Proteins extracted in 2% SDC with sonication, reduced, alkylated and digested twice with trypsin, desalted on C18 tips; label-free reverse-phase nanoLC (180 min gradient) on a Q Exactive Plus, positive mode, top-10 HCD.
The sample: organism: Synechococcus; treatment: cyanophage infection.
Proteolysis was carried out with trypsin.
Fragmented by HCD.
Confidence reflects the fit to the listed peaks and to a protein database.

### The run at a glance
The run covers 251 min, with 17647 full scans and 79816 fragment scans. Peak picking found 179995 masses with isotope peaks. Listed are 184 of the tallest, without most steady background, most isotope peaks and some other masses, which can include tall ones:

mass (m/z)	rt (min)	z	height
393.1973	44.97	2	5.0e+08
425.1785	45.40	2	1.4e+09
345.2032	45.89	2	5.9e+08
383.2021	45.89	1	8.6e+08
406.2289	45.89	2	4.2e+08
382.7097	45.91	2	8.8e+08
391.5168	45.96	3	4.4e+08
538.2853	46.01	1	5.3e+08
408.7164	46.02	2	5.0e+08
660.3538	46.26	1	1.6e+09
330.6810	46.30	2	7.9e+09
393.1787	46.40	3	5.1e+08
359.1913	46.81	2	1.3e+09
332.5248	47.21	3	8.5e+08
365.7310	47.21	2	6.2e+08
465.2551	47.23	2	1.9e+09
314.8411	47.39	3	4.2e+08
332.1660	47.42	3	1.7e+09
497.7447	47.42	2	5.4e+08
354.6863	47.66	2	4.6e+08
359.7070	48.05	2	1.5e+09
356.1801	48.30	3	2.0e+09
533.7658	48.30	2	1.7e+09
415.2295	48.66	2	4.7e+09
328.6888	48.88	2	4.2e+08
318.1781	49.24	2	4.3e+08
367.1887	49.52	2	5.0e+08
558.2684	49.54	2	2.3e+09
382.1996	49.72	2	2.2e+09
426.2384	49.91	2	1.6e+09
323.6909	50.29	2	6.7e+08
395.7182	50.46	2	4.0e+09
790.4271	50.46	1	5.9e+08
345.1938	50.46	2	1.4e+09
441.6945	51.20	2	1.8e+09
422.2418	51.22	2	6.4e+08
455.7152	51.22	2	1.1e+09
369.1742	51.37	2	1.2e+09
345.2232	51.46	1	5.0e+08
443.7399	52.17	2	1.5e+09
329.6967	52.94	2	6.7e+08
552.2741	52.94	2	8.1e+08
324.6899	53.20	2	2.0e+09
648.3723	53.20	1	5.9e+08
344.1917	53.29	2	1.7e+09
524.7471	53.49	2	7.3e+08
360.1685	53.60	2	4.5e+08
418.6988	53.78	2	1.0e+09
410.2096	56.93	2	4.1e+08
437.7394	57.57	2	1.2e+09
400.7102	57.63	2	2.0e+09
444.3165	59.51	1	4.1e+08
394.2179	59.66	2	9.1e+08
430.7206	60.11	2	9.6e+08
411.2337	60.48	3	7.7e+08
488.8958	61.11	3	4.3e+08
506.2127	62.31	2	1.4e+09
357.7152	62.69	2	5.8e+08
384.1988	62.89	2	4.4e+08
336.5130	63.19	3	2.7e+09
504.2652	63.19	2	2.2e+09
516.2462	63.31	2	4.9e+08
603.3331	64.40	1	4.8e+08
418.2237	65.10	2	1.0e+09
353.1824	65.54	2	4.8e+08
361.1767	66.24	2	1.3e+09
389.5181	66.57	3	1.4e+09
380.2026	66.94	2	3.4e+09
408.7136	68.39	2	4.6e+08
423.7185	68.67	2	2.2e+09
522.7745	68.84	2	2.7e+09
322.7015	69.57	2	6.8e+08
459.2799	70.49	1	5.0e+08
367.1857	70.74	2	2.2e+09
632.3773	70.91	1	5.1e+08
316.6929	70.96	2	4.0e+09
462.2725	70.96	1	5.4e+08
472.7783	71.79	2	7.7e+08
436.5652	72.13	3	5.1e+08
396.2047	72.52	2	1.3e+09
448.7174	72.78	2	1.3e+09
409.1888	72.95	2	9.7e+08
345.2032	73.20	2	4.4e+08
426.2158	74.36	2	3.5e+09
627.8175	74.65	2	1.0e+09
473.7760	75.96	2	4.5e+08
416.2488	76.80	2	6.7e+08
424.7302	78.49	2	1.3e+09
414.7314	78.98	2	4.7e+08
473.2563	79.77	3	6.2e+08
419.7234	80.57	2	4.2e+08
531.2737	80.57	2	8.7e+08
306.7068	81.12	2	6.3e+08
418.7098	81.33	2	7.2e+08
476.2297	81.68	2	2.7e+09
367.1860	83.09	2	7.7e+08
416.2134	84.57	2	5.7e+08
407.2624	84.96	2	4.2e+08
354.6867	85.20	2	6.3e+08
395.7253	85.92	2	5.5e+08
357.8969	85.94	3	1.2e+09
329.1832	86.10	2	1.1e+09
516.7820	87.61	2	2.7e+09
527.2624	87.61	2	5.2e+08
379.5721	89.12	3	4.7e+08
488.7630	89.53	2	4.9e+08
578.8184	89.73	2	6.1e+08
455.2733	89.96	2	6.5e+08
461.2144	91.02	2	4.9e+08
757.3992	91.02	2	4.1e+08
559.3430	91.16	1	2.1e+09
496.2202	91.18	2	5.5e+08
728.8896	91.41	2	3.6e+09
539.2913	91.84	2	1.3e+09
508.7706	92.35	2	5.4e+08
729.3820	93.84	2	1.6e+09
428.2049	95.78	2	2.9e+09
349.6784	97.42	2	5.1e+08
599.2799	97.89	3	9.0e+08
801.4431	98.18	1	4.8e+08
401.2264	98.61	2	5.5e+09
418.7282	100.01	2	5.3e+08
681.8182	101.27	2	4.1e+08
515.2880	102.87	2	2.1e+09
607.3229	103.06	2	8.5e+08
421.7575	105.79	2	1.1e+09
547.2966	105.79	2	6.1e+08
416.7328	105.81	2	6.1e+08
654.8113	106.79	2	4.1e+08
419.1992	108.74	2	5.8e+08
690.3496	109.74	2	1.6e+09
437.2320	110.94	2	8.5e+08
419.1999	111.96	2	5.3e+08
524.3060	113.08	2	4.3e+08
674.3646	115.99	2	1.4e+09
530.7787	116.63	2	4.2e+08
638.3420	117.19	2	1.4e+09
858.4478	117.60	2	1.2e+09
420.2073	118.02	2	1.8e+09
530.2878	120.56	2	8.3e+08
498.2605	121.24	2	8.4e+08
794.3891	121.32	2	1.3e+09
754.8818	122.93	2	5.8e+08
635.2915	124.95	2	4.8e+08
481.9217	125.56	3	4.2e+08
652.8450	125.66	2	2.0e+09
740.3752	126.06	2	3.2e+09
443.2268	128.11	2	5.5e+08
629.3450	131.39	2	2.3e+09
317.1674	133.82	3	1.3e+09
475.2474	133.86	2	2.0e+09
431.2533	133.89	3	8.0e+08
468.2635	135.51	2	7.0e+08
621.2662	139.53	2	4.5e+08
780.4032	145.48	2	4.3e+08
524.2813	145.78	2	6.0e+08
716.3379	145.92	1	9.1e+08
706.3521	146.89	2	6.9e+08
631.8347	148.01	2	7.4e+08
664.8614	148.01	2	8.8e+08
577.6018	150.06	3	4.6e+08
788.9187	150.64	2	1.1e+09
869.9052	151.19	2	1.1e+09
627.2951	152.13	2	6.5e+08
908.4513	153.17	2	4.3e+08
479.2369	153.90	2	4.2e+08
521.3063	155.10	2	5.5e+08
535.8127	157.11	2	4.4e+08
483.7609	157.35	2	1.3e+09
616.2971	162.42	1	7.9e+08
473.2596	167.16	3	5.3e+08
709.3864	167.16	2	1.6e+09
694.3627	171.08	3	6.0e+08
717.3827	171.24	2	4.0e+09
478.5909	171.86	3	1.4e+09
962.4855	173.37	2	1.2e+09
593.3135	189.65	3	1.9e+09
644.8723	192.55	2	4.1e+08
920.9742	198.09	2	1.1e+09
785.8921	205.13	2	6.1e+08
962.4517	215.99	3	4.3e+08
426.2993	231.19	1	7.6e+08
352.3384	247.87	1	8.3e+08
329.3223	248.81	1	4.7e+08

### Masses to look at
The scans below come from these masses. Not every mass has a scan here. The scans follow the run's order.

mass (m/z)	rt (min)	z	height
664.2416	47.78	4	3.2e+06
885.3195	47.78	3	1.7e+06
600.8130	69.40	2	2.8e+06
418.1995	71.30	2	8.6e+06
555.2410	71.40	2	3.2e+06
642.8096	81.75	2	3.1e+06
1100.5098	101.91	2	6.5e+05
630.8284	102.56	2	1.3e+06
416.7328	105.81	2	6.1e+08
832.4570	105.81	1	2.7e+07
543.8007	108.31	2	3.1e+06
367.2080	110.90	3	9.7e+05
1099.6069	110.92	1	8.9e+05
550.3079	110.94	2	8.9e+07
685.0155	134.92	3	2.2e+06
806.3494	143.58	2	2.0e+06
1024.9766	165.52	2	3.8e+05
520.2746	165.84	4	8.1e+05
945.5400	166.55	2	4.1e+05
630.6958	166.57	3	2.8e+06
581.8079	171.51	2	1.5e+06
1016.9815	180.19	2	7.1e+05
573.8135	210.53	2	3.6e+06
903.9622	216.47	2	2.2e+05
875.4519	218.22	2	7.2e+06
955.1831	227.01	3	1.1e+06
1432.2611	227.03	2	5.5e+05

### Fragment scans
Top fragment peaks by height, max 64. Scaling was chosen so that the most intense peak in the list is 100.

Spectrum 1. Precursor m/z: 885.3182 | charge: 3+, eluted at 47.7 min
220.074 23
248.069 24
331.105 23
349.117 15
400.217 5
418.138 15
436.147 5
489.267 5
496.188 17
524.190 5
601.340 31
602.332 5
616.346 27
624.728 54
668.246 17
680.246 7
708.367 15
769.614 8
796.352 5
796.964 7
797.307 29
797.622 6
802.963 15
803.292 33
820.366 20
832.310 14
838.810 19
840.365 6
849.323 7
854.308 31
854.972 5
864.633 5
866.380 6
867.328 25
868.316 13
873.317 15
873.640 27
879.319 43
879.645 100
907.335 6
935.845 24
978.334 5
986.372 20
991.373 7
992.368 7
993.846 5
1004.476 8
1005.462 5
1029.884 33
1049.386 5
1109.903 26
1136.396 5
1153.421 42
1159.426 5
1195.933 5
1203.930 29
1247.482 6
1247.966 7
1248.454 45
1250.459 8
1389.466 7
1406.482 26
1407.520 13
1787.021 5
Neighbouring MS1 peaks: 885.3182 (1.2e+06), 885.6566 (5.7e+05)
Fragment ions: 524.190 [y4] | 668.246 [y6] | 854.308 [y8] | 991.373 [y9] | 496.188 [y9^2] | 1248.454 [y11] | 624.728 [y11^2] | 803.292 [y14^2] | 838.810 [y15^2] | 907.335 [y16^2] | 935.845 [y17^2] | 986.372 [y18^2] | 1029.884 [y19^2] | 1109.903 [y20^2] | 1153.421 [y21^2] | 1203.930 [y22^2] | 802.963 [y22^3] | 1247.482 [y23^2] | 248.069 [b2] | 349.117 [b3] | 436.147 [b4] | 978.334 [b9] | 1049.386 [b10] | 1406.482 [b13] | 832.310 [b15^2] | 993.846 [b18^2] | 680.246 [y12-H2O^2] | 331.105 [b3-H2O] | 418.138 [b4-H2O] | 1389.466 [b13-NH3] | 220.074 [a2] | 879.319 [parent-H2O^3] | 879.645 [parent-NH3^3] | 992.368 [y9 iso1]
Proposed peptides:
  C[Carbamidomethyl]STSC[Carbamidomethyl]STGHANNEPC[Carbamidomethyl]HGEGSC[Carbamidomethyl]GC[Carbamidomethyl]K - 99%

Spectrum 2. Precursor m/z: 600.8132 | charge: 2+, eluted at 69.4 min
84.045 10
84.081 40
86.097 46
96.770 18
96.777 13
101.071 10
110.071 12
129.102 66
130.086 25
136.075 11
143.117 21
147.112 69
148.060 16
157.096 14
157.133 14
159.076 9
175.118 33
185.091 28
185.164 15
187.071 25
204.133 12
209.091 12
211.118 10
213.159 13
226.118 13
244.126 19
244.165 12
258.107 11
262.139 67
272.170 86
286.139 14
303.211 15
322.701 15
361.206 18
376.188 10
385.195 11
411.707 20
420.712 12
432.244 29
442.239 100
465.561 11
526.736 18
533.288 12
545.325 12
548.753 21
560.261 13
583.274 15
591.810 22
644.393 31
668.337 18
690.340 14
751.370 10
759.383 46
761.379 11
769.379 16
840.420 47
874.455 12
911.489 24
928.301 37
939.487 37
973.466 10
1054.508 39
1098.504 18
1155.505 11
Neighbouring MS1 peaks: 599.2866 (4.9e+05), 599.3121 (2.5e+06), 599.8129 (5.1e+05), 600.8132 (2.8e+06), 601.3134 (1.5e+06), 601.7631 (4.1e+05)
Fragment ions: 147.112 [y1] | 262.139 [y2] | 361.206 [y3] | 432.244 [y4] | 533.288 [y5] | 759.383 [y7] | 973.466 [y9] | 442.239 [b4] | 668.337 [b6] | 769.379 [b7] | 385.195 [b7^2] | 840.420 [b8] | 420.712 [b8^2] | 939.487 [b9] | 1054.508 [b10] | 129.102 [y1-H2O] | 130.086 [y1-NH3] | 244.126 [y2-H2O] | 211.118 [b2-NH3] | 751.370 [b7-H2O] | 376.188 [b7-H2O^2] | 411.707 [b8-H2O^2] | 911.489 [a9] | 591.810 [parent-H2O^2] | 286.139 [internal-AVD] | 84.045 [immonium E-H2O] | 84.081 [immonium K-NH3]
Proposed peptides:
  ARVDPETAVDK - 99%

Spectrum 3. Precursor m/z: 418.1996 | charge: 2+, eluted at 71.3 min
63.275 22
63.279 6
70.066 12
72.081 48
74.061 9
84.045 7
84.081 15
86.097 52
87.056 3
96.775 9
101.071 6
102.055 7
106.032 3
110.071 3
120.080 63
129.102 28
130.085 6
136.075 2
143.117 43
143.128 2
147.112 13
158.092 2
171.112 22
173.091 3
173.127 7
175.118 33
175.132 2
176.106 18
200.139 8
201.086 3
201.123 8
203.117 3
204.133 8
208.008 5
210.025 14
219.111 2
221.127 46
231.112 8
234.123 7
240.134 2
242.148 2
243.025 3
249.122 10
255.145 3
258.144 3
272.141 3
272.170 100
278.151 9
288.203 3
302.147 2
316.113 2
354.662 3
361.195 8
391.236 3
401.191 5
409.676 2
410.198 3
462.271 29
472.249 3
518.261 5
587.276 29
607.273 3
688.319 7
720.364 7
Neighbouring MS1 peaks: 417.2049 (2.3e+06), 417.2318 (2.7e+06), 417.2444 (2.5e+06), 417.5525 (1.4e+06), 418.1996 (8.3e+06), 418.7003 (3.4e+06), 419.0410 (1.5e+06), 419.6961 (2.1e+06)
Fragment ions: 175.118 [y1] | 272.170 [y2] | 587.276 [y5] | 688.319 [y6] | 249.122 [b2] | 158.092 [y1-NH3] | 255.145 [y2-NH3] | 231.112 [b2-H2O] | 302.147 [b3-H2O] | 221.127 [a2] | 316.113 [internal-AED] | 70.066 [immonium P] | 74.061 [immonium T] | 84.045 [immonium E-H2O] | 102.055 [immonium E] | 120.080 [immonium F]
Proposed peptides:
  FTAEDPR - 90%

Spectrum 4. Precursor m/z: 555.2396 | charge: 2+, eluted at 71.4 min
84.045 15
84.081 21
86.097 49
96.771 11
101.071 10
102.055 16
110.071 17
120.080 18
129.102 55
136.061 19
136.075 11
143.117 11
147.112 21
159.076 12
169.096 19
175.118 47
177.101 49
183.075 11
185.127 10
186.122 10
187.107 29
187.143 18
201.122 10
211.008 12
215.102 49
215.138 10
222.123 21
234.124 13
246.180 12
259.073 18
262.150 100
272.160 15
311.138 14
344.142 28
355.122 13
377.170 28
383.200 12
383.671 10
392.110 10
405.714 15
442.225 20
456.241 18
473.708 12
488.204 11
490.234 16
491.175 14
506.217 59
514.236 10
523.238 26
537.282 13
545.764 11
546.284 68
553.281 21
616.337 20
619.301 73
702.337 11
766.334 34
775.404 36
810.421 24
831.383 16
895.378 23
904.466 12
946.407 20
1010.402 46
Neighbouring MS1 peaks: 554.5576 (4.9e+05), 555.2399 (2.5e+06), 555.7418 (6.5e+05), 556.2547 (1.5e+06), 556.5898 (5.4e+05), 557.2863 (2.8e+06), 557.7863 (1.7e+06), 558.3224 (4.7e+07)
Fragment ions: 175.118 [y1] | 262.150 [y2] | 506.217 [y4] | 619.301 [y5] | 766.334 [y6] | 383.671 [y6^2] | 895.378 [y7] | 1010.402 [y8] | 215.102 [b2] | 344.142 [b3] | 491.175 [b4] | 488.204 [y4-H2O] | 702.337 [y6-CH4SO] | 831.383 [y7-CH4SO] | 946.407 [y8-CH4SO] | 187.107 [a2] | 523.238 [parent-CH4SO^2] | 392.110 [internal-DEM[Oxidation]] | 84.045 [immonium E-H2O] | 86.097 [immonium L/I] | 102.055 [immonium E]
Proposed peptides:
  VDEM[Oxidation]LEDSR - 99%

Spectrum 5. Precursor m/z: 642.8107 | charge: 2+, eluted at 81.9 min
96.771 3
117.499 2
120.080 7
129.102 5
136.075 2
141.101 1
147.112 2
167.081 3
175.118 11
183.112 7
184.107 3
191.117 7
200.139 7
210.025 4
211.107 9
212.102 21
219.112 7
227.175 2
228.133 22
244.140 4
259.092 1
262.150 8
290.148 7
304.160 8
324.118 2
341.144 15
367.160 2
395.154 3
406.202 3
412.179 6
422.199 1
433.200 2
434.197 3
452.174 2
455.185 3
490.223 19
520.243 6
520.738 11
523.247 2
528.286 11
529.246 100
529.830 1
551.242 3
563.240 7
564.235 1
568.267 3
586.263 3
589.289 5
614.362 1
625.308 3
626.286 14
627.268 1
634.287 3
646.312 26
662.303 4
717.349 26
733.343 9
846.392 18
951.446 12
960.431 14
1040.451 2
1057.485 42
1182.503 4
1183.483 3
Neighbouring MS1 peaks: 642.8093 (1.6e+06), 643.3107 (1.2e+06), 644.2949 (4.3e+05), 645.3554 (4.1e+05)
Fragment ions: 175.118 [y1] | 304.160 [y2] | 433.200 [y3] | 490.223 [y4] | 589.289 [y5] | 646.312 [y6] | 717.349 [y7] | 846.392 [y8] | 960.431 [y9] | 1057.485 [y10] | 529.246 [y10^2] | 586.263 [y11^2] | 228.133 [b2] | 568.267 [b5] | 1040.451 [y10-NH3] | 520.243 [y10-H2O^2] | 520.738 [y10-NH3^2] | 211.107 [b2-NH3] | 422.199 [b4-NH3] | 551.242 [b5-NH3] | 200.139 [a2] | 184.107 [internal-NP-CO] | 212.102 [internal-NP] | 259.092 [internal-EE] | 341.144 [internal-PNE] | 412.179 [internal-PNEA] | 455.185 [internal-NPNE]
Proposed peptides:
  LNPNEAGVGEER - 99%

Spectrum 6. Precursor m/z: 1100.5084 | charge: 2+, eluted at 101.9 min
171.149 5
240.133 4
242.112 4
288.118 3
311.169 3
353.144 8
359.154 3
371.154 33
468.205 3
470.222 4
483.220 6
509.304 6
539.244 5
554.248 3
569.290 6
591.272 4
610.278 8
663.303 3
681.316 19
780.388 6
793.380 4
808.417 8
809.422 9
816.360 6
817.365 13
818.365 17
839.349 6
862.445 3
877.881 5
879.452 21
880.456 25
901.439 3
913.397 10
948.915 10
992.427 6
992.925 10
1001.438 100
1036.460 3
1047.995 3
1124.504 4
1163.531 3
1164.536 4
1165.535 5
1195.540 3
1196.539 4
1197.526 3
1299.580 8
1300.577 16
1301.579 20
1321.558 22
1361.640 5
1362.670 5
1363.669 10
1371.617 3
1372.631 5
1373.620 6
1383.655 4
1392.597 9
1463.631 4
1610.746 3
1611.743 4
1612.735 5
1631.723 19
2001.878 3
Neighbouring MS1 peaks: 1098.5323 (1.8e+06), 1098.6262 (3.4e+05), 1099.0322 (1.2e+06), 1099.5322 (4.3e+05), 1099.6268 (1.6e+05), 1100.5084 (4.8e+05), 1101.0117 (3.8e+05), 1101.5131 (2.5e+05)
Fragment ions: 817.365 [y9] | 1321.558 [y13] | 1392.597 [y14] | 1463.631 [y15] | 1631.723 [y17] | 2001.878 [y21] | 569.290 [b6] | 808.417 [b9] | 879.452 [b10] | 1383.655 [b14] | 359.154 [y4-H2O] | 171.149 [a2] | 240.133 [internal-PAA] | 242.112 [internal-PGS] | 288.118 [internal-SEA] | 311.169 [internal-PAAA] | 371.154 [internal-PGSE] | 468.205 [internal-PGSEP] | 539.244 [internal-PGSEPA]
Proposed peptides:
  VVPGSEPAAAPQEQPAANSEAAS plus a sodium ion in place of a proton (+21.982 Da), site not determined - 40%

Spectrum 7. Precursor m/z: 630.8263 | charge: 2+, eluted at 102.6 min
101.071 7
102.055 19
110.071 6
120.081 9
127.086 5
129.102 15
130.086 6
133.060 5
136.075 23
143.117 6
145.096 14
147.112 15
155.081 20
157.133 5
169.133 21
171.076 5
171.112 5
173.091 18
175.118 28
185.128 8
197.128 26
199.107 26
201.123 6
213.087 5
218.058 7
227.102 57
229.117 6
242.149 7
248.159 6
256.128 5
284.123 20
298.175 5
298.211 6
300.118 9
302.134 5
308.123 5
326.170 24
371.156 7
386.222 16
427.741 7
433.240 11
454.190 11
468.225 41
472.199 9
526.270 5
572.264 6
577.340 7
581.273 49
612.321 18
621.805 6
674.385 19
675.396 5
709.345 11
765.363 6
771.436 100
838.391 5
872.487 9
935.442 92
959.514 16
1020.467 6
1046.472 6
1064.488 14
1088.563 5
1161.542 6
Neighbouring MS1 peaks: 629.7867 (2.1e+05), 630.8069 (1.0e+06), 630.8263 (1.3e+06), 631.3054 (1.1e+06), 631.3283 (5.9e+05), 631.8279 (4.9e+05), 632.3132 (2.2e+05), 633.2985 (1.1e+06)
Fragment ions: 147.112 [y1] | 674.385 [y6] | 771.436 [y7] | 386.222 [y7^2] | 872.487 [y8] | 959.514 [y9] | 1088.563 [y10] | 173.091 [b2] | 302.134 [b3] | 129.102 [y1-H2O] | 130.086 [y1-NH3] | 427.741 [y8-H2O^2] | 155.081 [b2-H2O] | 284.123 [b3-H2O] | 371.156 [b4-H2O] | 472.199 [b5-H2O] | 145.096 [a2] | 102.055 [immonium E] | 120.081 [immonium F]
Proposed peptides:
  ATESTPPPSFVK - 99%
Further peaks fit a co-eluting peptide: VPEPEFEGQTK/2 at m/z 630.81, with 197.128 [b2] | 248.159 [y2] | 326.170 [b3] | 433.240 [y4] | 709.345 [y6] | 838.391 [y7] | 935.442 [y8] | 1064.488 [y9] | 1161.542 [y10]

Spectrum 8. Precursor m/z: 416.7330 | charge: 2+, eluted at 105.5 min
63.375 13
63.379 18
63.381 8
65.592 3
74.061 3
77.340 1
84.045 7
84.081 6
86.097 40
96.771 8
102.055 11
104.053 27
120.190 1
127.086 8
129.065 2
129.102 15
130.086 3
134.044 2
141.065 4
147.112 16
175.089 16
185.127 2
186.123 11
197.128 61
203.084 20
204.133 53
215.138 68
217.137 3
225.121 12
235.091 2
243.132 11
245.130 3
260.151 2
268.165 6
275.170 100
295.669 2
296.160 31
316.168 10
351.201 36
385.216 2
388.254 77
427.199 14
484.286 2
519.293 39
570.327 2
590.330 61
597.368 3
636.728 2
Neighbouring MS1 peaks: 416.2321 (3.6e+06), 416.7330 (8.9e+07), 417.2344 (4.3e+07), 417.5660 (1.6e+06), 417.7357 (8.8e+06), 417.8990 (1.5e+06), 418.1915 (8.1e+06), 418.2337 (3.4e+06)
Fragment ions: 147.112 [y1] | 204.133 [y2] | 275.170 [y3] | 388.254 [y4] | 519.293 [y5] | 260.151 [y5^2] | 590.330 [y6] | 295.669 [y6^2] | 243.132 [b2] | 129.102 [y1-H2O] | 130.086 [y1-NH3] | 186.123 [y2-H2O] | 225.121 [b2-H2O] | 296.160 [b3-H2O] | 427.199 [b4-H2O] | 102.055 [a1] | 215.138 [a2] | 129.065 [internal-AG] | 175.089 [internal-AM-CO] | 185.127 [internal-LA] | 203.084 [internal-AM] | 217.137 [internal-MI-CO] | 245.130 [internal-MI] | 316.168 [internal-LAM] | 84.045 [immonium E-H2O] | 84.081 [immonium K-NH3] | 86.097 [immonium L/I] | 104.053 [immonium M]
Proposed peptides:
  ELAMIAGK - 99%

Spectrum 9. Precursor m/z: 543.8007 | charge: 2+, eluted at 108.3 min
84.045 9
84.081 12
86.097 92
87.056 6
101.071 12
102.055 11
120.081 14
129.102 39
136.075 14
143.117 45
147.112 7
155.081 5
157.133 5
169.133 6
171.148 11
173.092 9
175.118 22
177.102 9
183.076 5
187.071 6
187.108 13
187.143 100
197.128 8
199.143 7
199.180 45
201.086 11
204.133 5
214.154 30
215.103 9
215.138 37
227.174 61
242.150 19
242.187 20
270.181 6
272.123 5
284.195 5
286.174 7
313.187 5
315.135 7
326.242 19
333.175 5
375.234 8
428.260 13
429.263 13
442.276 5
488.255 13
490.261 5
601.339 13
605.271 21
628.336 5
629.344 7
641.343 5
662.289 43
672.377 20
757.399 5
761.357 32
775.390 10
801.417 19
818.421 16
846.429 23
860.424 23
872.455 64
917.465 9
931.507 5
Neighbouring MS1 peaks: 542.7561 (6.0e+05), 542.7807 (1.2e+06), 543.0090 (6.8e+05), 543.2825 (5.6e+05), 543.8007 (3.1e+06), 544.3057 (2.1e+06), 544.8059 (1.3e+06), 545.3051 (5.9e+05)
Fragment ions: 147.112 [y1] | 204.133 [y2] | 605.271 [y6] | 662.289 [y7] | 761.357 [y8] | 860.424 [y9] | 227.174 [b2] | 326.242 [b3] | 129.102 [y1-H2O] | 187.108 [y2-NH3] | 199.180 [a2] | 84.081 [immonium K-NH3] | 86.097 [immonium L/I]
Proposed peptides:
  LLVVGPSGC[Carbamidomethyl]GK - 99%

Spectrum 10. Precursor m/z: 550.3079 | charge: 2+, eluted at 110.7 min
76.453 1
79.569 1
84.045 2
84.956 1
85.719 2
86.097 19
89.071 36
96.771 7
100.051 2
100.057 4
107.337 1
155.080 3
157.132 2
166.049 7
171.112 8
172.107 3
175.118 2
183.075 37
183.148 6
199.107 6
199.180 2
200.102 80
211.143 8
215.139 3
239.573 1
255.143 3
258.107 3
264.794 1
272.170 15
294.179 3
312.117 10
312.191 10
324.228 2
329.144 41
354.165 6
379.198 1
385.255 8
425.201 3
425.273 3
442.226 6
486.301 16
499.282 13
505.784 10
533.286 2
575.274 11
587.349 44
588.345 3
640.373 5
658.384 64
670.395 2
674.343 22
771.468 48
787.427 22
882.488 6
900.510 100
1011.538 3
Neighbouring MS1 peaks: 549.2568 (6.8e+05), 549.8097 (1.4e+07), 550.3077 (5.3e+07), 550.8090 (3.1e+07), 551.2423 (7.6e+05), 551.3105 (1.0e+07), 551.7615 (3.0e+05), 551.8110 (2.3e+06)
Fragment ions: 175.118 [y1] | 272.170 [y2] | 385.255 [y3] | 486.301 [y4] | 587.349 [y5] | 294.179 [y5^2] | 658.384 [y6] | 771.468 [y7] | 900.510 [y8] | 200.102 [b2] | 329.144 [b3] | 442.226 [b4] | 255.143 [y2-NH3] | 640.373 [y6-H2O] | 1011.538 [y9-NH3] | 505.784 [y9-H2O^2] | 183.075 [b2-NH3] | 312.117 [b3-NH3] | 425.201 [b4-NH3] | 172.107 [a2] | 183.148 [internal-LP-CO] | 211.143 [internal-LP] | 215.139 [internal-TL] | 258.107 [internal-QE] | 312.191 [internal-TLP] | 84.045 [immonium E-H2O] | 86.097 [immonium L/I]
Proposed peptides:
  AQELATTLPR - 99%

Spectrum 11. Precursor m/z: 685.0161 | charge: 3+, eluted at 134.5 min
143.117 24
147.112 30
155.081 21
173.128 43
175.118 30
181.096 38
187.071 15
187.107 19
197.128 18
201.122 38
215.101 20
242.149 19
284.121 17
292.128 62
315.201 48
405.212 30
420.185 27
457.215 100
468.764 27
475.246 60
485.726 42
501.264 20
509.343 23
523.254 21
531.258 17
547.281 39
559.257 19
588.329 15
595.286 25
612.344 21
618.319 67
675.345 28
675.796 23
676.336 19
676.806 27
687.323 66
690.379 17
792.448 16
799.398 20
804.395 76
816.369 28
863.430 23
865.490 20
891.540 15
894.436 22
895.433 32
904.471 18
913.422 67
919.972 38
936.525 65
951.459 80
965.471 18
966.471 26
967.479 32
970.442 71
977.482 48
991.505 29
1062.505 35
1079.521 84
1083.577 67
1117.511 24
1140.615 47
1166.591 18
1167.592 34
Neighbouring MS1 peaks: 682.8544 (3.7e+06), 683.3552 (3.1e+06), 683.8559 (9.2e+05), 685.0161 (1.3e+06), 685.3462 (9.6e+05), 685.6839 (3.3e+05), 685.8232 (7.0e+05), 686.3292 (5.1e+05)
Fragment ions: 147.112 [y1] | 315.201 [y3] | 501.264 [y5] | 687.323 [y7] | 816.369 [y8] | 913.422 [y9] | 457.215 [y9^2] | 970.442 [y10] | 485.726 [y10^2] | 1117.511 [y11] | 559.257 [y11^2] | 799.398 [y16^2] | 863.430 [y17^2] | 919.972 [y18^2] | 977.482 [y19^2] | 215.101 [b2] | 612.344 [b5] | 865.490 [b8] | 936.525 [b9] | 468.764 [b9^2] | 1140.615 [b11] | 201.122 [y2-NH3] | 675.345 [b13-NH3^2] | 187.107 [a2] | 155.081 [internal-PG] | 187.071 [internal-EG] | 242.149 [internal-LQ] | 284.121 [internal-GPE]
Proposed peptides:
  VDLQRPGVAFGPEGEGEPAK - 99%
Further peaks fit a co-eluting peptide: YQQFWAAGNASK/2 at m/z 685.83, with 292.128 [b2] | 420.185 [b3] | 547.281 [y6] | 618.319 [y7] | 804.395 [y8] | 951.459 [y9] | 1079.521 [y10]

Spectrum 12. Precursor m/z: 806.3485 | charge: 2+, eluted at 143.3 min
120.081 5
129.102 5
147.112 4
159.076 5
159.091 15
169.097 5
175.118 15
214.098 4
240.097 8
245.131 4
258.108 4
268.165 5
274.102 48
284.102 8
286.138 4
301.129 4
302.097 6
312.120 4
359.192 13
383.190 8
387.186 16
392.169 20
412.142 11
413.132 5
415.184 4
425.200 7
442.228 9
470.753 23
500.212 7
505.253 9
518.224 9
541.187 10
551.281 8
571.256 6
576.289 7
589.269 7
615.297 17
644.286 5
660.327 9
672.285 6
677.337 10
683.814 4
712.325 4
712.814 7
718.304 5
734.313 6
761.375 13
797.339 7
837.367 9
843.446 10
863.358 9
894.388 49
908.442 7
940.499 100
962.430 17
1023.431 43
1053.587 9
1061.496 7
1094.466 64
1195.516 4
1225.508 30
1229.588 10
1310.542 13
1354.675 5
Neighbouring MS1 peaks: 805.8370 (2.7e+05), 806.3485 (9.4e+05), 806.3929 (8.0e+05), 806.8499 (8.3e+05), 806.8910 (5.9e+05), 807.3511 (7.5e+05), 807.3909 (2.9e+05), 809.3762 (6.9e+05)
Fragment ions: 175.118 [y1] | 392.169 [y3] | 505.253 [y4] | 576.289 [y5] | 677.337 [y6] | 837.367 [y7] | 894.388 [y8] | 1023.431 [y9] | 1094.466 [y10] | 1225.508 [y11] | 159.076 [b2] | 274.102 [b3] | 387.186 [b4] | 518.224 [b5] | 718.304 [b7] | 500.212 [b5-H2O] | 571.256 [b6-H2O] | 359.192 [a4] | 797.339 [parent-H2O^2] | 240.097 [internal-AEG-H2O] | 245.131 [internal-LM] | 258.108 [internal-AEG] | 286.138 [internal-GDL]
Proposed peptides:
  TGDLMAEGC[Carbamidomethyl]TALGC[Carbamidomethyl]R - 99%

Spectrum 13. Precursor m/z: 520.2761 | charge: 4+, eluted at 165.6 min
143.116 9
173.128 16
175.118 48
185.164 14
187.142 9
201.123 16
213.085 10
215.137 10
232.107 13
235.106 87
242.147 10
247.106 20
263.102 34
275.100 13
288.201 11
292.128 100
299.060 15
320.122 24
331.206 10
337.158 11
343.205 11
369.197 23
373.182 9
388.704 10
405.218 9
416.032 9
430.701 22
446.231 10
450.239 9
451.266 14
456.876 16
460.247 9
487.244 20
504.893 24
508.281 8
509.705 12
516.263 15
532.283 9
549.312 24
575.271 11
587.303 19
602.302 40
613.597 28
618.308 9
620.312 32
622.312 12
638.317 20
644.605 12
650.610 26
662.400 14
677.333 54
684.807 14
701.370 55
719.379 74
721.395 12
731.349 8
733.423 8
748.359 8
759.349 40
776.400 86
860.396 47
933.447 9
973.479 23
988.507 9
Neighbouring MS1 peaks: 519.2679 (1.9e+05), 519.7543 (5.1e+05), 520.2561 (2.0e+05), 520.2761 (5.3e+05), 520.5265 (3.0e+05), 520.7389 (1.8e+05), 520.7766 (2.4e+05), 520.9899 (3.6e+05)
Fragment ions: 175.118 [y1] | 369.197 [y3] | 516.263 [y4] | 587.303 [y5] | 759.349 [y7] | 860.396 [y8] | 430.701 [y8^2] | 973.479 [y9] | 487.244 [y9^2] | 337.158 [b3] | 450.239 [b4] | 549.312 [b5] | 662.400 [b6] | 733.423 [b7] | 532.283 [b5-NH3] | 988.507 [b10-H2O]
Proposed peptides:
  QAHLVLADGTVLTGDAFGHR - 99%

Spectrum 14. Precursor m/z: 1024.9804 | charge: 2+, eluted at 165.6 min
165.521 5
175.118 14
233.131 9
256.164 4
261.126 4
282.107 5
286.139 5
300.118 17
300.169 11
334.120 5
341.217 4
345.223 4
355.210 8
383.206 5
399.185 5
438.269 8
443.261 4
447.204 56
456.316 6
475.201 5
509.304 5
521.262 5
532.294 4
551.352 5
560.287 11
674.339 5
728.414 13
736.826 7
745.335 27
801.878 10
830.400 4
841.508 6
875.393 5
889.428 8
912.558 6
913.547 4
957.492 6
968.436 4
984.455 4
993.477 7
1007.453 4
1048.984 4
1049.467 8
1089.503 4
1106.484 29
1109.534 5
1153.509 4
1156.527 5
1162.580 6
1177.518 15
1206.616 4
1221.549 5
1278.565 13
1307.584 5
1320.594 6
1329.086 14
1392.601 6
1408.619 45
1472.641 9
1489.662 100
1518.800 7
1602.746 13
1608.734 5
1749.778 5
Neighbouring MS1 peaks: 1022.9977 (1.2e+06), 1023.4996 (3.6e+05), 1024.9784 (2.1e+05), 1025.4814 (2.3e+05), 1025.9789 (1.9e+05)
Fragment ions: 175.118 [y1] | 345.223 [y3] | 674.339 [y6] | 889.428 [y8] | 1049.467 [y9] | 1106.484 [y10] | 1177.518 [y11] | 1278.565 [y12] | 1392.601 [y13] | 1489.662 [y14] | 745.335 [y14^2] | 1602.746 [y15] | 801.878 [y15^2] | 1749.778 [y16] | 875.393 [y16^2] | 968.436 [y17^2] | 300.169 [b2] | 447.204 [b3] | 560.287 [b4] | 1472.641 [y14-NH3] | 736.826 [y14-NH3^2] | 383.206 [b3-CH4SO] | 532.294 [a4] | 233.131 [internal-M[Oxidation]L-CO] | 261.126 [internal-M[Oxidation]L] | 334.120 [internal-WM[Oxidation]]
Proposed peptides:
  IWM[Oxidation]LPNTAGC[Carbamidomethyl]TNAEEAVR - 99%

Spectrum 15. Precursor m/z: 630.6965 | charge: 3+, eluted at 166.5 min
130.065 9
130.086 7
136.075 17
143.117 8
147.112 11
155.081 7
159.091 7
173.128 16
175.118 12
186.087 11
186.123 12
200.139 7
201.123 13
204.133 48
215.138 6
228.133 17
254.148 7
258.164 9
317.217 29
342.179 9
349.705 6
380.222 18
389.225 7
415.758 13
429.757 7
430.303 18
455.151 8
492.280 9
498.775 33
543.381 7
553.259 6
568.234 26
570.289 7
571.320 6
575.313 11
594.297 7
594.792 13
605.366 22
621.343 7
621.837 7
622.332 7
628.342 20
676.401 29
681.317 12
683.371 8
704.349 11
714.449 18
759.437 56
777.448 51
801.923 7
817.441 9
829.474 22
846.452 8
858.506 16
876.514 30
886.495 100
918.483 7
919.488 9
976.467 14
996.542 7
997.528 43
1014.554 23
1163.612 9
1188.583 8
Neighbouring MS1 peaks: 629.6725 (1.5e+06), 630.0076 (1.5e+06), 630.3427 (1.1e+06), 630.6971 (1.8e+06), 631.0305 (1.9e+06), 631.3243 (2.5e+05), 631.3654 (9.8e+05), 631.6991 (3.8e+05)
Fragment ions: 147.112 [y1] | 204.133 [y2] | 317.217 [y3] | 430.303 [y4] | 543.381 [y5] | 714.449 [y7] | 829.474 [y8] | 886.495 [y9] | 1014.554 [y10] | 492.280 [b4] | 605.366 [b5] | 676.401 [b6] | 777.448 [b7] | 389.225 [b7^2] | 876.514 [b8] | 130.086 [y1-NH3] | 186.123 [y2-H2O] | 997.528 [y10-NH3] | 759.437 [b7-H2O] | 380.222 [b7-H2O^2] | 858.506 [b8-H2O] | 429.757 [b8-H2O^2] | 173.128 [internal-LS-CO] | 186.087 [internal-QG] | 200.139 [internal-VQ-CO] | 201.123 [internal-LS] | 228.133 [internal-VQ] | 136.075 [immonium Y]
Proposed peptides:
  KLSYIATVQGN[Deamidated]GNLLIGK - 99%

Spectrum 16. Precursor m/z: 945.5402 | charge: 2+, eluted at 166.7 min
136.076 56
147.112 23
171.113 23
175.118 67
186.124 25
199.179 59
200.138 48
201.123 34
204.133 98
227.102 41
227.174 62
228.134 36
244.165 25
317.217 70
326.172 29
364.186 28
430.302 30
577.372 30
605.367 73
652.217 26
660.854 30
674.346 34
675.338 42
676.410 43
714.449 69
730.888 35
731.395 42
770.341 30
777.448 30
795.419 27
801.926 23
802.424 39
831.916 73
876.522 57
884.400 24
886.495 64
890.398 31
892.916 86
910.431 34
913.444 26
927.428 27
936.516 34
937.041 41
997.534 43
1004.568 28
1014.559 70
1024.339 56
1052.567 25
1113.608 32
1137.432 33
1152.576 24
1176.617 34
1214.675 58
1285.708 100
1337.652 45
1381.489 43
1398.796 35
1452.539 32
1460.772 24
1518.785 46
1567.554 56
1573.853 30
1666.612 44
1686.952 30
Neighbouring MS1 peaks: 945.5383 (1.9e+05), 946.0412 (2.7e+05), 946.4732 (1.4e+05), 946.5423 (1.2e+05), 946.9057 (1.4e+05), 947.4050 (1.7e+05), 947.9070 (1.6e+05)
Same neutral mass as scan 15, at another charge and at about the same time. The peaks in common include scan 15's b8, y1, y2, y3, y4, y7, y9 and y10.
Fragment ions: 147.112 [y1] | 204.133 [y2] | 317.217 [y3] | 430.302 [y4] | 714.449 [y7] | 886.495 [y9] | 1014.559 [y10] | 1113.608 [y11] | 1214.675 [y12] | 1285.708 [y13] | 1398.796 [y14] | 605.367 [b5] | 676.410 [b6] | 777.448 [b7] | 876.522 [b8] | 1004.568 [b9] | 1176.617 [b11] | 674.346 [b13^2] | 1460.772 [b14] | 730.888 [b14^2] | 1573.853 [b15] | 1686.952 [b16] | 186.124 [y2-H2O] | 997.534 [y10-NH3] | 577.372 [a5] | 936.516 [parent-H2O^2] | 171.113 [internal-IG] | 199.179 [internal-LL-CO] | 200.138 [internal-VQ-CO] | 201.123 [internal-LS] | 227.174 [internal-LL] | 228.134 [internal-VQ] | 364.186 [internal-LSY] | 136.076 [immonium Y] | 731.395 [b14^2 iso1]
Proposed peptides:
  KLSYIATVQGN[Deamidated]GNLLIGK - 98%

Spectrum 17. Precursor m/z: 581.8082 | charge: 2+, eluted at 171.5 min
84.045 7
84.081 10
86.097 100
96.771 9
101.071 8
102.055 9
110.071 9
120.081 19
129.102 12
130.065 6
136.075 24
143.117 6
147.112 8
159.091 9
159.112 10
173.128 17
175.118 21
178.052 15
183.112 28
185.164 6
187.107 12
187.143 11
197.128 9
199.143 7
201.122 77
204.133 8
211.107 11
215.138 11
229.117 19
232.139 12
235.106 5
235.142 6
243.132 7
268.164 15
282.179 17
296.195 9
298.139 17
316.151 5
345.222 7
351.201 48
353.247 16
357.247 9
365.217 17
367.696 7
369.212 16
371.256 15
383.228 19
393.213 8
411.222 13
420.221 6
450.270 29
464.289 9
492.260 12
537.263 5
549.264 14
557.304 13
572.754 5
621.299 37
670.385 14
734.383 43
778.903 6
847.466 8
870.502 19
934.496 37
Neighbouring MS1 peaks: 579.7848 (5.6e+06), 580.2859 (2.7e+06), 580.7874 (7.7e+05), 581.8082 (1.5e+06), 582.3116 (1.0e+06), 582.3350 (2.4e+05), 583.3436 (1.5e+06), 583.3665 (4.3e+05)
Fragment ions: 175.118 [y1] | 232.139 [y2] | 345.222 [y3] | 492.260 [y4] | 621.299 [y5] | 734.383 [y6] | 367.696 [y6^2] | 847.466 [y7] | 934.496 [y8] | 229.117 [b2] | 316.151 [b3] | 557.304 [y5-CH4SO] | 670.385 [y6-CH4SO] | 870.502 [y8-CH4SO] | 211.107 [b2-H2O] | 298.139 [b3-H2O] | 411.222 [b4-H2O] | 102.055 [a1] | 201.122 [a2] | 159.112 [internal-VS-CO] | 187.107 [internal-VS] | 215.138 [internal-LE-CO] | 243.132 [internal-LE] | 84.045 [immonium E-H2O] | 86.097 [immonium L/I]
Proposed peptides:
  EVSLLEM[Oxidation]IGR - 99%

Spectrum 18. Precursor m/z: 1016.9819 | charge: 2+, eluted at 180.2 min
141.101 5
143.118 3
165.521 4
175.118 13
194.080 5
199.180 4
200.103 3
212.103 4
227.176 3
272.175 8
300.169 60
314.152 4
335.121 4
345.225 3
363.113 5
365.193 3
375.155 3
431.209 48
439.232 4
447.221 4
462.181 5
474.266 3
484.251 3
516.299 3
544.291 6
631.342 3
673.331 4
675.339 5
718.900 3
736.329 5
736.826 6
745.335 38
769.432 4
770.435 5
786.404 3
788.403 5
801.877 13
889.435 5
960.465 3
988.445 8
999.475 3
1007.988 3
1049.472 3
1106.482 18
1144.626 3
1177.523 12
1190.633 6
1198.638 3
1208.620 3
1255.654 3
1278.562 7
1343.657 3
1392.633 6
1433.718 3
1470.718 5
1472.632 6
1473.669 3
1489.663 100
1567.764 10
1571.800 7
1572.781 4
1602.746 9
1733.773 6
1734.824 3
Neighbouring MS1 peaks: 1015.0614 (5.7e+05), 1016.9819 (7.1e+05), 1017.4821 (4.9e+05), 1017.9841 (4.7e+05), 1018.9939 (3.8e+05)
Against scan 14, the neutral mass is about 16.00 Da lighter. Recurring here: scan 14's y9, y10, y11, y12, y14, y14^2, y15 and y15^2. Moved by the same mass: scan 14's b3 to 431.209, b4 to 544.291, y16 to 1733.773.
Fragment ions: 175.118 [y1] | 345.225 [y3] | 474.266 [y4] | 889.435 [y8] | 1049.472 [y9] | 1106.482 [y10] | 1177.523 [y11] | 1278.562 [y12] | 1489.663 [y14] | 745.335 [y14^2] | 1602.746 [y15] | 801.877 [y15^2] | 1733.773 [y16] | 300.169 [b2] | 431.209 [b3] | 544.291 [b4] | 1472.632 [y14-NH3] | 736.329 [y14-H2O^2] | 736.826 [y14-NH3^2] | 272.175 [a2] | 516.299 [a4] | 212.103 [internal-PN]
Proposed peptides:
  IWMLPNTAGC[Carbamidomethyl]TNAEEAVR - 99%

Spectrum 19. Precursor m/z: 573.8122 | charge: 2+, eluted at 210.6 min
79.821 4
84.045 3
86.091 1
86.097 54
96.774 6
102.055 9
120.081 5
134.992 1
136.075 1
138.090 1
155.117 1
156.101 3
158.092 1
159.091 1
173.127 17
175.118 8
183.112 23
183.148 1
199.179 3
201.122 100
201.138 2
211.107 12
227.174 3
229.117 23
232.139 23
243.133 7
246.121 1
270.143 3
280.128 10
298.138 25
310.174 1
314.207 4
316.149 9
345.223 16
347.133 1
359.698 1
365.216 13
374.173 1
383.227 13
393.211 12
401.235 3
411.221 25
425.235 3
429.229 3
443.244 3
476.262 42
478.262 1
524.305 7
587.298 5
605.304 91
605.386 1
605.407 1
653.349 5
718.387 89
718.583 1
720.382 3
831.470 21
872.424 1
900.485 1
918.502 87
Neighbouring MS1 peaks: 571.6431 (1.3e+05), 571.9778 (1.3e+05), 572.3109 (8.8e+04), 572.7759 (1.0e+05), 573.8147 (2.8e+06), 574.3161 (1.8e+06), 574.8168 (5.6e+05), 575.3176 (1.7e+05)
Compared with scan 17, this peptide measures about 15.99 Da lighter. Recurring here: that scan's b2, b3, y1, y2 and y3. Shifted by that mass, divided by the ion's charge: scan 17's y4 to 476.262, y5 to 605.304, y6 to 718.387, y6^2 to 359.698, y7 to 831.470.
Fragment ions: 175.118 [y1] | 232.139 [y2] | 345.223 [y3] | 476.262 [y4] | 605.304 [y5] | 718.387 [y6] | 359.698 [y6^2] | 831.470 [y7] | 918.502 [y8] | 229.117 [b2] | 316.149 [b3] | 429.229 [b4] | 158.092 [y1-NH3] | 587.298 [y5-H2O] | 900.485 [y8-H2O] | 211.107 [b2-H2O] | 298.138 [b3-H2O] | 411.221 [b4-H2O] | 524.305 [b5-H2O] | 653.349 [b6-H2O] | 102.055 [a1] | 201.122 [a2] | 401.235 [a4] | 199.179 [internal-LL-CO] | 227.174 [internal-LL] | 243.133 [internal-LE] | 314.207 [internal-SLL] | 374.173 [internal-LEM] | 443.244 [internal-SLLE] | 84.045 [immonium E-H2O] | 86.097 [immonium L/I]
Proposed peptides:
  EVSLLEMIGR - 99%

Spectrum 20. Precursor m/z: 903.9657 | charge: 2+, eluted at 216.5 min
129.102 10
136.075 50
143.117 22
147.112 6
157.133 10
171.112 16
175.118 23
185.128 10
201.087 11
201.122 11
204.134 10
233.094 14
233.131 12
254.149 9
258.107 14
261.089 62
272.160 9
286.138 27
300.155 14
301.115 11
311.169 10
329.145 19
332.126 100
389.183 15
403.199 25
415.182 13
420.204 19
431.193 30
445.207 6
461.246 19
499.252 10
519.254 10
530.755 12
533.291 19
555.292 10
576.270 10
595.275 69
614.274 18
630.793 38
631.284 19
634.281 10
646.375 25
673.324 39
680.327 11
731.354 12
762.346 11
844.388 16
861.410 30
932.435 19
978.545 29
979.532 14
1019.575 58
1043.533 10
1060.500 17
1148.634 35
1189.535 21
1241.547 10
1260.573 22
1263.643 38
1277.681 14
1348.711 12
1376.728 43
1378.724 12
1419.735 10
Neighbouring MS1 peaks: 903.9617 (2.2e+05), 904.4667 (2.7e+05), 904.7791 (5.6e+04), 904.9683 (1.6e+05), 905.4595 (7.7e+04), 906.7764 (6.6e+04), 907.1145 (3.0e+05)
Fragment ions: 147.112 [y1] | 420.204 [y3] | 533.291 [y4] | 646.375 [y5] | 1019.575 [y8] | 1263.643 [y10] | 1376.728 [y11] | 261.089 [b2] | 332.126 [b3] | 431.193 [b4] | 129.102 [y1-H2O] | 233.094 [a2] | 403.199 [a4] | 300.155 [internal-EAV] | 136.075 [immonium Y]
Proposed peptides:
  MEAVLDEPYILLTD[Carbamidomethyl]K - 70%

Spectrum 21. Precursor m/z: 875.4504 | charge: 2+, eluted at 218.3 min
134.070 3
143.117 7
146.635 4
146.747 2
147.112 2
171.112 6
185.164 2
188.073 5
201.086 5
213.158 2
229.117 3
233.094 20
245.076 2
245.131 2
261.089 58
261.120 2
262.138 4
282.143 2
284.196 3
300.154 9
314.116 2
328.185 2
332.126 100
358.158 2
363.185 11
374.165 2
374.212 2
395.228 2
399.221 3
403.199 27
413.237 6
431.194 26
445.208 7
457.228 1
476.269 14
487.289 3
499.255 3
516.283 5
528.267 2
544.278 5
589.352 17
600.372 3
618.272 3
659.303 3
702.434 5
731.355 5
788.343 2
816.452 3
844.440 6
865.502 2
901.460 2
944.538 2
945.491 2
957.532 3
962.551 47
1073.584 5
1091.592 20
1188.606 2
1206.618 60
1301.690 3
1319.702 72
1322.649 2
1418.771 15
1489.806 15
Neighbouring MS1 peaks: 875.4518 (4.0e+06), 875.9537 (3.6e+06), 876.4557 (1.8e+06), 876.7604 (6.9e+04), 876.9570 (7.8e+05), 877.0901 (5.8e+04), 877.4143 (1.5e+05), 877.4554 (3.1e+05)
Fragment ions: 147.112 [y1] | 262.138 [y2] | 363.185 [y3] | 476.269 [y4] | 589.352 [y5] | 702.434 [y6] | 865.502 [y7] | 962.551 [y8] | 1091.592 [y9] | 1206.618 [y10] | 1319.702 [y11] | 1418.771 [y12] | 1489.806 [y13] | 261.089 [b2] | 332.126 [b3] | 431.194 [b4] | 544.278 [b5] | 659.303 [b6] | 788.343 [b7] | 944.538 [y8-H2O] | 1073.584 [y9-H2O] | 1188.606 [y10-H2O] | 1301.690 [y11-H2O] | 314.116 [b3-H2O] | 233.094 [a2] | 403.199 [a4] | 516.283 [a5] | 143.117 [internal-AV-CO] | 171.112 [internal-AV] | 185.164 [internal-VL-CO] | 201.086 [internal-EA] | 213.158 [internal-VL] | 229.117 [internal-LD] | 245.076 [internal-DE] | 261.120 [internal-PY] | 282.143 [internal-EAV-H2O] | 284.196 [internal-AVL] | 300.154 [internal-EAV] | 328.185 [internal-VLD] | 358.158 [internal-LDE] | 399.221 [internal-AVLD] | 413.237 [internal-EAVL] | 457.228 [internal-VLDE] | 487.289 [internal-PYIL] | 600.372 [internal-PYILL]
Proposed peptides:
  MEAVLDEPYILLTDK - 99%

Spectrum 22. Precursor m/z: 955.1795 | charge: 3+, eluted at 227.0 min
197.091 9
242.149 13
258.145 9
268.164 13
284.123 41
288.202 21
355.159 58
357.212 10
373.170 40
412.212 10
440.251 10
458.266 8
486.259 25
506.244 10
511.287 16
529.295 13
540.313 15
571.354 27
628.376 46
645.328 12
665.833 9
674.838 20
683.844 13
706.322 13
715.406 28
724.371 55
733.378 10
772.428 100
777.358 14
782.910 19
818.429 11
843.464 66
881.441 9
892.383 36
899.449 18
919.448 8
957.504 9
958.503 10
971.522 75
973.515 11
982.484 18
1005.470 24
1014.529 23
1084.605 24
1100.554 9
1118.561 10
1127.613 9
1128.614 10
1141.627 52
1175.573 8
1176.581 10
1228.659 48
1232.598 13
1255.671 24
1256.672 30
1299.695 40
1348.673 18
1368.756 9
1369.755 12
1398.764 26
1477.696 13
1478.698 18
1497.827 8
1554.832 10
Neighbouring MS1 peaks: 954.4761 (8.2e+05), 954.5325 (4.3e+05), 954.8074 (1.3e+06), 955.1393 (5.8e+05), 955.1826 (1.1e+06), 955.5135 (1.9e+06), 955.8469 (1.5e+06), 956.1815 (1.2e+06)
Fragment ions: 288.202 [y2] | 571.354 [y5] | 628.376 [y6] | 715.406 [y7] | 772.428 [y8] | 843.464 [y9] | 971.522 [y10] | 1084.605 [y11] | 1141.627 [y12] | 1228.659 [y13] | 1299.695 [y14] | 1398.764 [y15] | 1497.827 [y16] | 357.212 [b4] | 529.295 [b6] | 1118.561 [b13] | 268.164 [b3-H2O] | 440.251 [b5-H2O] | 511.287 [b6-H2O] | 1100.554 [b13-H2O] | 1348.673 [b15-H2O] | 242.149 [internal-IQ] | 258.145 [internal-SVA]
Proposed peptides:
  VSVATAGGTSSSLFTVVASGIQAGSGPSVIR - 99%

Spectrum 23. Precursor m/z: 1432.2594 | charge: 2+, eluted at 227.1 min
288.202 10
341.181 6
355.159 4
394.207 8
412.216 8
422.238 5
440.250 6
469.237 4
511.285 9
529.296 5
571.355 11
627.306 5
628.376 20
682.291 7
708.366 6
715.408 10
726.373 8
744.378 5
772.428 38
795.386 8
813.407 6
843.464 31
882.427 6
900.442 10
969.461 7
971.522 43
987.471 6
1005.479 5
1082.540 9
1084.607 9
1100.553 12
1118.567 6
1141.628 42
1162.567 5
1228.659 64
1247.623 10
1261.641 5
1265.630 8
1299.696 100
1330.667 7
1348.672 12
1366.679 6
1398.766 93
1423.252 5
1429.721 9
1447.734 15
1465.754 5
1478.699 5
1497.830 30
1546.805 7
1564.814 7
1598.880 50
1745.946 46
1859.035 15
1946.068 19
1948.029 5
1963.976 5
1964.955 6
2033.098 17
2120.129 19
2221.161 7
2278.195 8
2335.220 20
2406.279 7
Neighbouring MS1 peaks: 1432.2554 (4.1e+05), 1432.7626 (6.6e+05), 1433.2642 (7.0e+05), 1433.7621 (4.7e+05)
Same neutral mass as scan 22, at another charge and at about the same time. Shared peaks include that scan's y9, y10, y11, y12, y13, y14, y15 and y16.
Fragment ions: 288.202 [y2] | 571.355 [y5] | 628.376 [y6] | 715.408 [y7] | 772.428 [y8] | 843.464 [y9] | 971.522 [y10] | 1084.607 [y11] | 1141.628 [y12] | 1228.659 [y13] | 1299.696 [y14] | 1398.766 [y15] | 1497.830 [y16] | 1598.880 [y17] | 1745.946 [y18] | 1859.035 [y19] | 1946.068 [y20] | 2033.098 [y21] | 2120.129 [y22] | 2221.161 [y23] | 2278.195 [y24] | 2335.220 [y25] | 529.296 [b6] | 744.378 [b9] | 1005.479 [b12] | 1118.567 [b13] | 1265.630 [b14] | 1366.679 [b15] | 1465.754 [b16] | 1564.814 [b17] | 440.250 [b5-H2O] | 511.285 [b6-H2O] | 726.373 [b9-H2O] | 813.407 [b10-H2O] | 900.442 [b11-H2O] | 987.471 [b12-H2O] | 1100.553 [b13-H2O] | 1247.623 [b14-H2O] | 1348.672 [b15-H2O] | 1447.734 [b16-H2O] | 1546.805 [b17-H2O] | 1423.252 [parent-H2O^2] | 341.181 [internal-GPSV]
Proposed peptides:
  VSVATAGGTSSSLFTVVASGIQAGSGPSVIR - 99%

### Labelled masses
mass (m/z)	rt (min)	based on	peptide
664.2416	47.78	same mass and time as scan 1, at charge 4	C[Carbamidomethyl]STSC[Carbamidomethyl]STGHANNEPC[Carbamidomethyl]HGEGSC[Carbamidomethyl]GC[Carbamidomethyl]K
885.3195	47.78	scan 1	C[Carbamidomethyl]STSC[Carbamidomethyl]STGHANNEPC[Carbamidomethyl]HGEGSC[Carbamidomethyl]GC[Carbamidomethyl]K
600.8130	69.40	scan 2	ARVDPETAVDK
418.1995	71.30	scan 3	FTAEDPR
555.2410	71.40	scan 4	VDEM[Oxidation]LEDSR
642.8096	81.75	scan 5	LNPNEAGVGEER
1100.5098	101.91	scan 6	VVPGSEPAAAPQEQPAANSEAAS + a sodium ion in place of a proton (+21.982 Da) (site open) (only a guess)
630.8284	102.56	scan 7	ATESTPPPSFVK
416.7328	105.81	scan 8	ELAMIAGK
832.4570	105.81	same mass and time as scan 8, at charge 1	ELAMIAGK
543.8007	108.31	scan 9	LLVVGPSGC[Carbamidomethyl]GK
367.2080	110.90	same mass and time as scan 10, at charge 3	AQELATTLPR
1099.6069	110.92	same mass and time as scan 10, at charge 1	AQELATTLPR
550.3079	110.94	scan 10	AQELATTLPR
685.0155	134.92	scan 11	VDLQRPGVAFGPEGEGEPAK
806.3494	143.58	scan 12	TGDLMAEGC[Carbamidomethyl]TALGC[Carbamidomethyl]R
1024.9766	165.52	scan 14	IWM[Oxidation]LPNTAGC[Carbamidomethyl]TNAEEAVR
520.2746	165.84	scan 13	QAHLVLADGTVLTGDAFGHR
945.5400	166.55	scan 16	KLSYIATVQGN[Deamidated]GNLLIGK
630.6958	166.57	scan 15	KLSYIATVQGN[Deamidated]GNLLIGK
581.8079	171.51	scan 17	EVSLLEM[Oxidation]IGR
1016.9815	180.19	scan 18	IWMLPNTAGC[Carbamidomethyl]TNAEEAVR
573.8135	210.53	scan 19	EVSLLEMIGR
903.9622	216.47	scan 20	MEAVLDEPYILLTD[Carbamidomethyl]K (uncertain)
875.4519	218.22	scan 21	MEAVLDEPYILLTDK
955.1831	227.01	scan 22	VSVATAGGTSSSLFTVVASGIQAGSGPSVIR
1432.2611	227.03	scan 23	VSVATAGGTSSSLFTVVASGIQAGSGPSVIR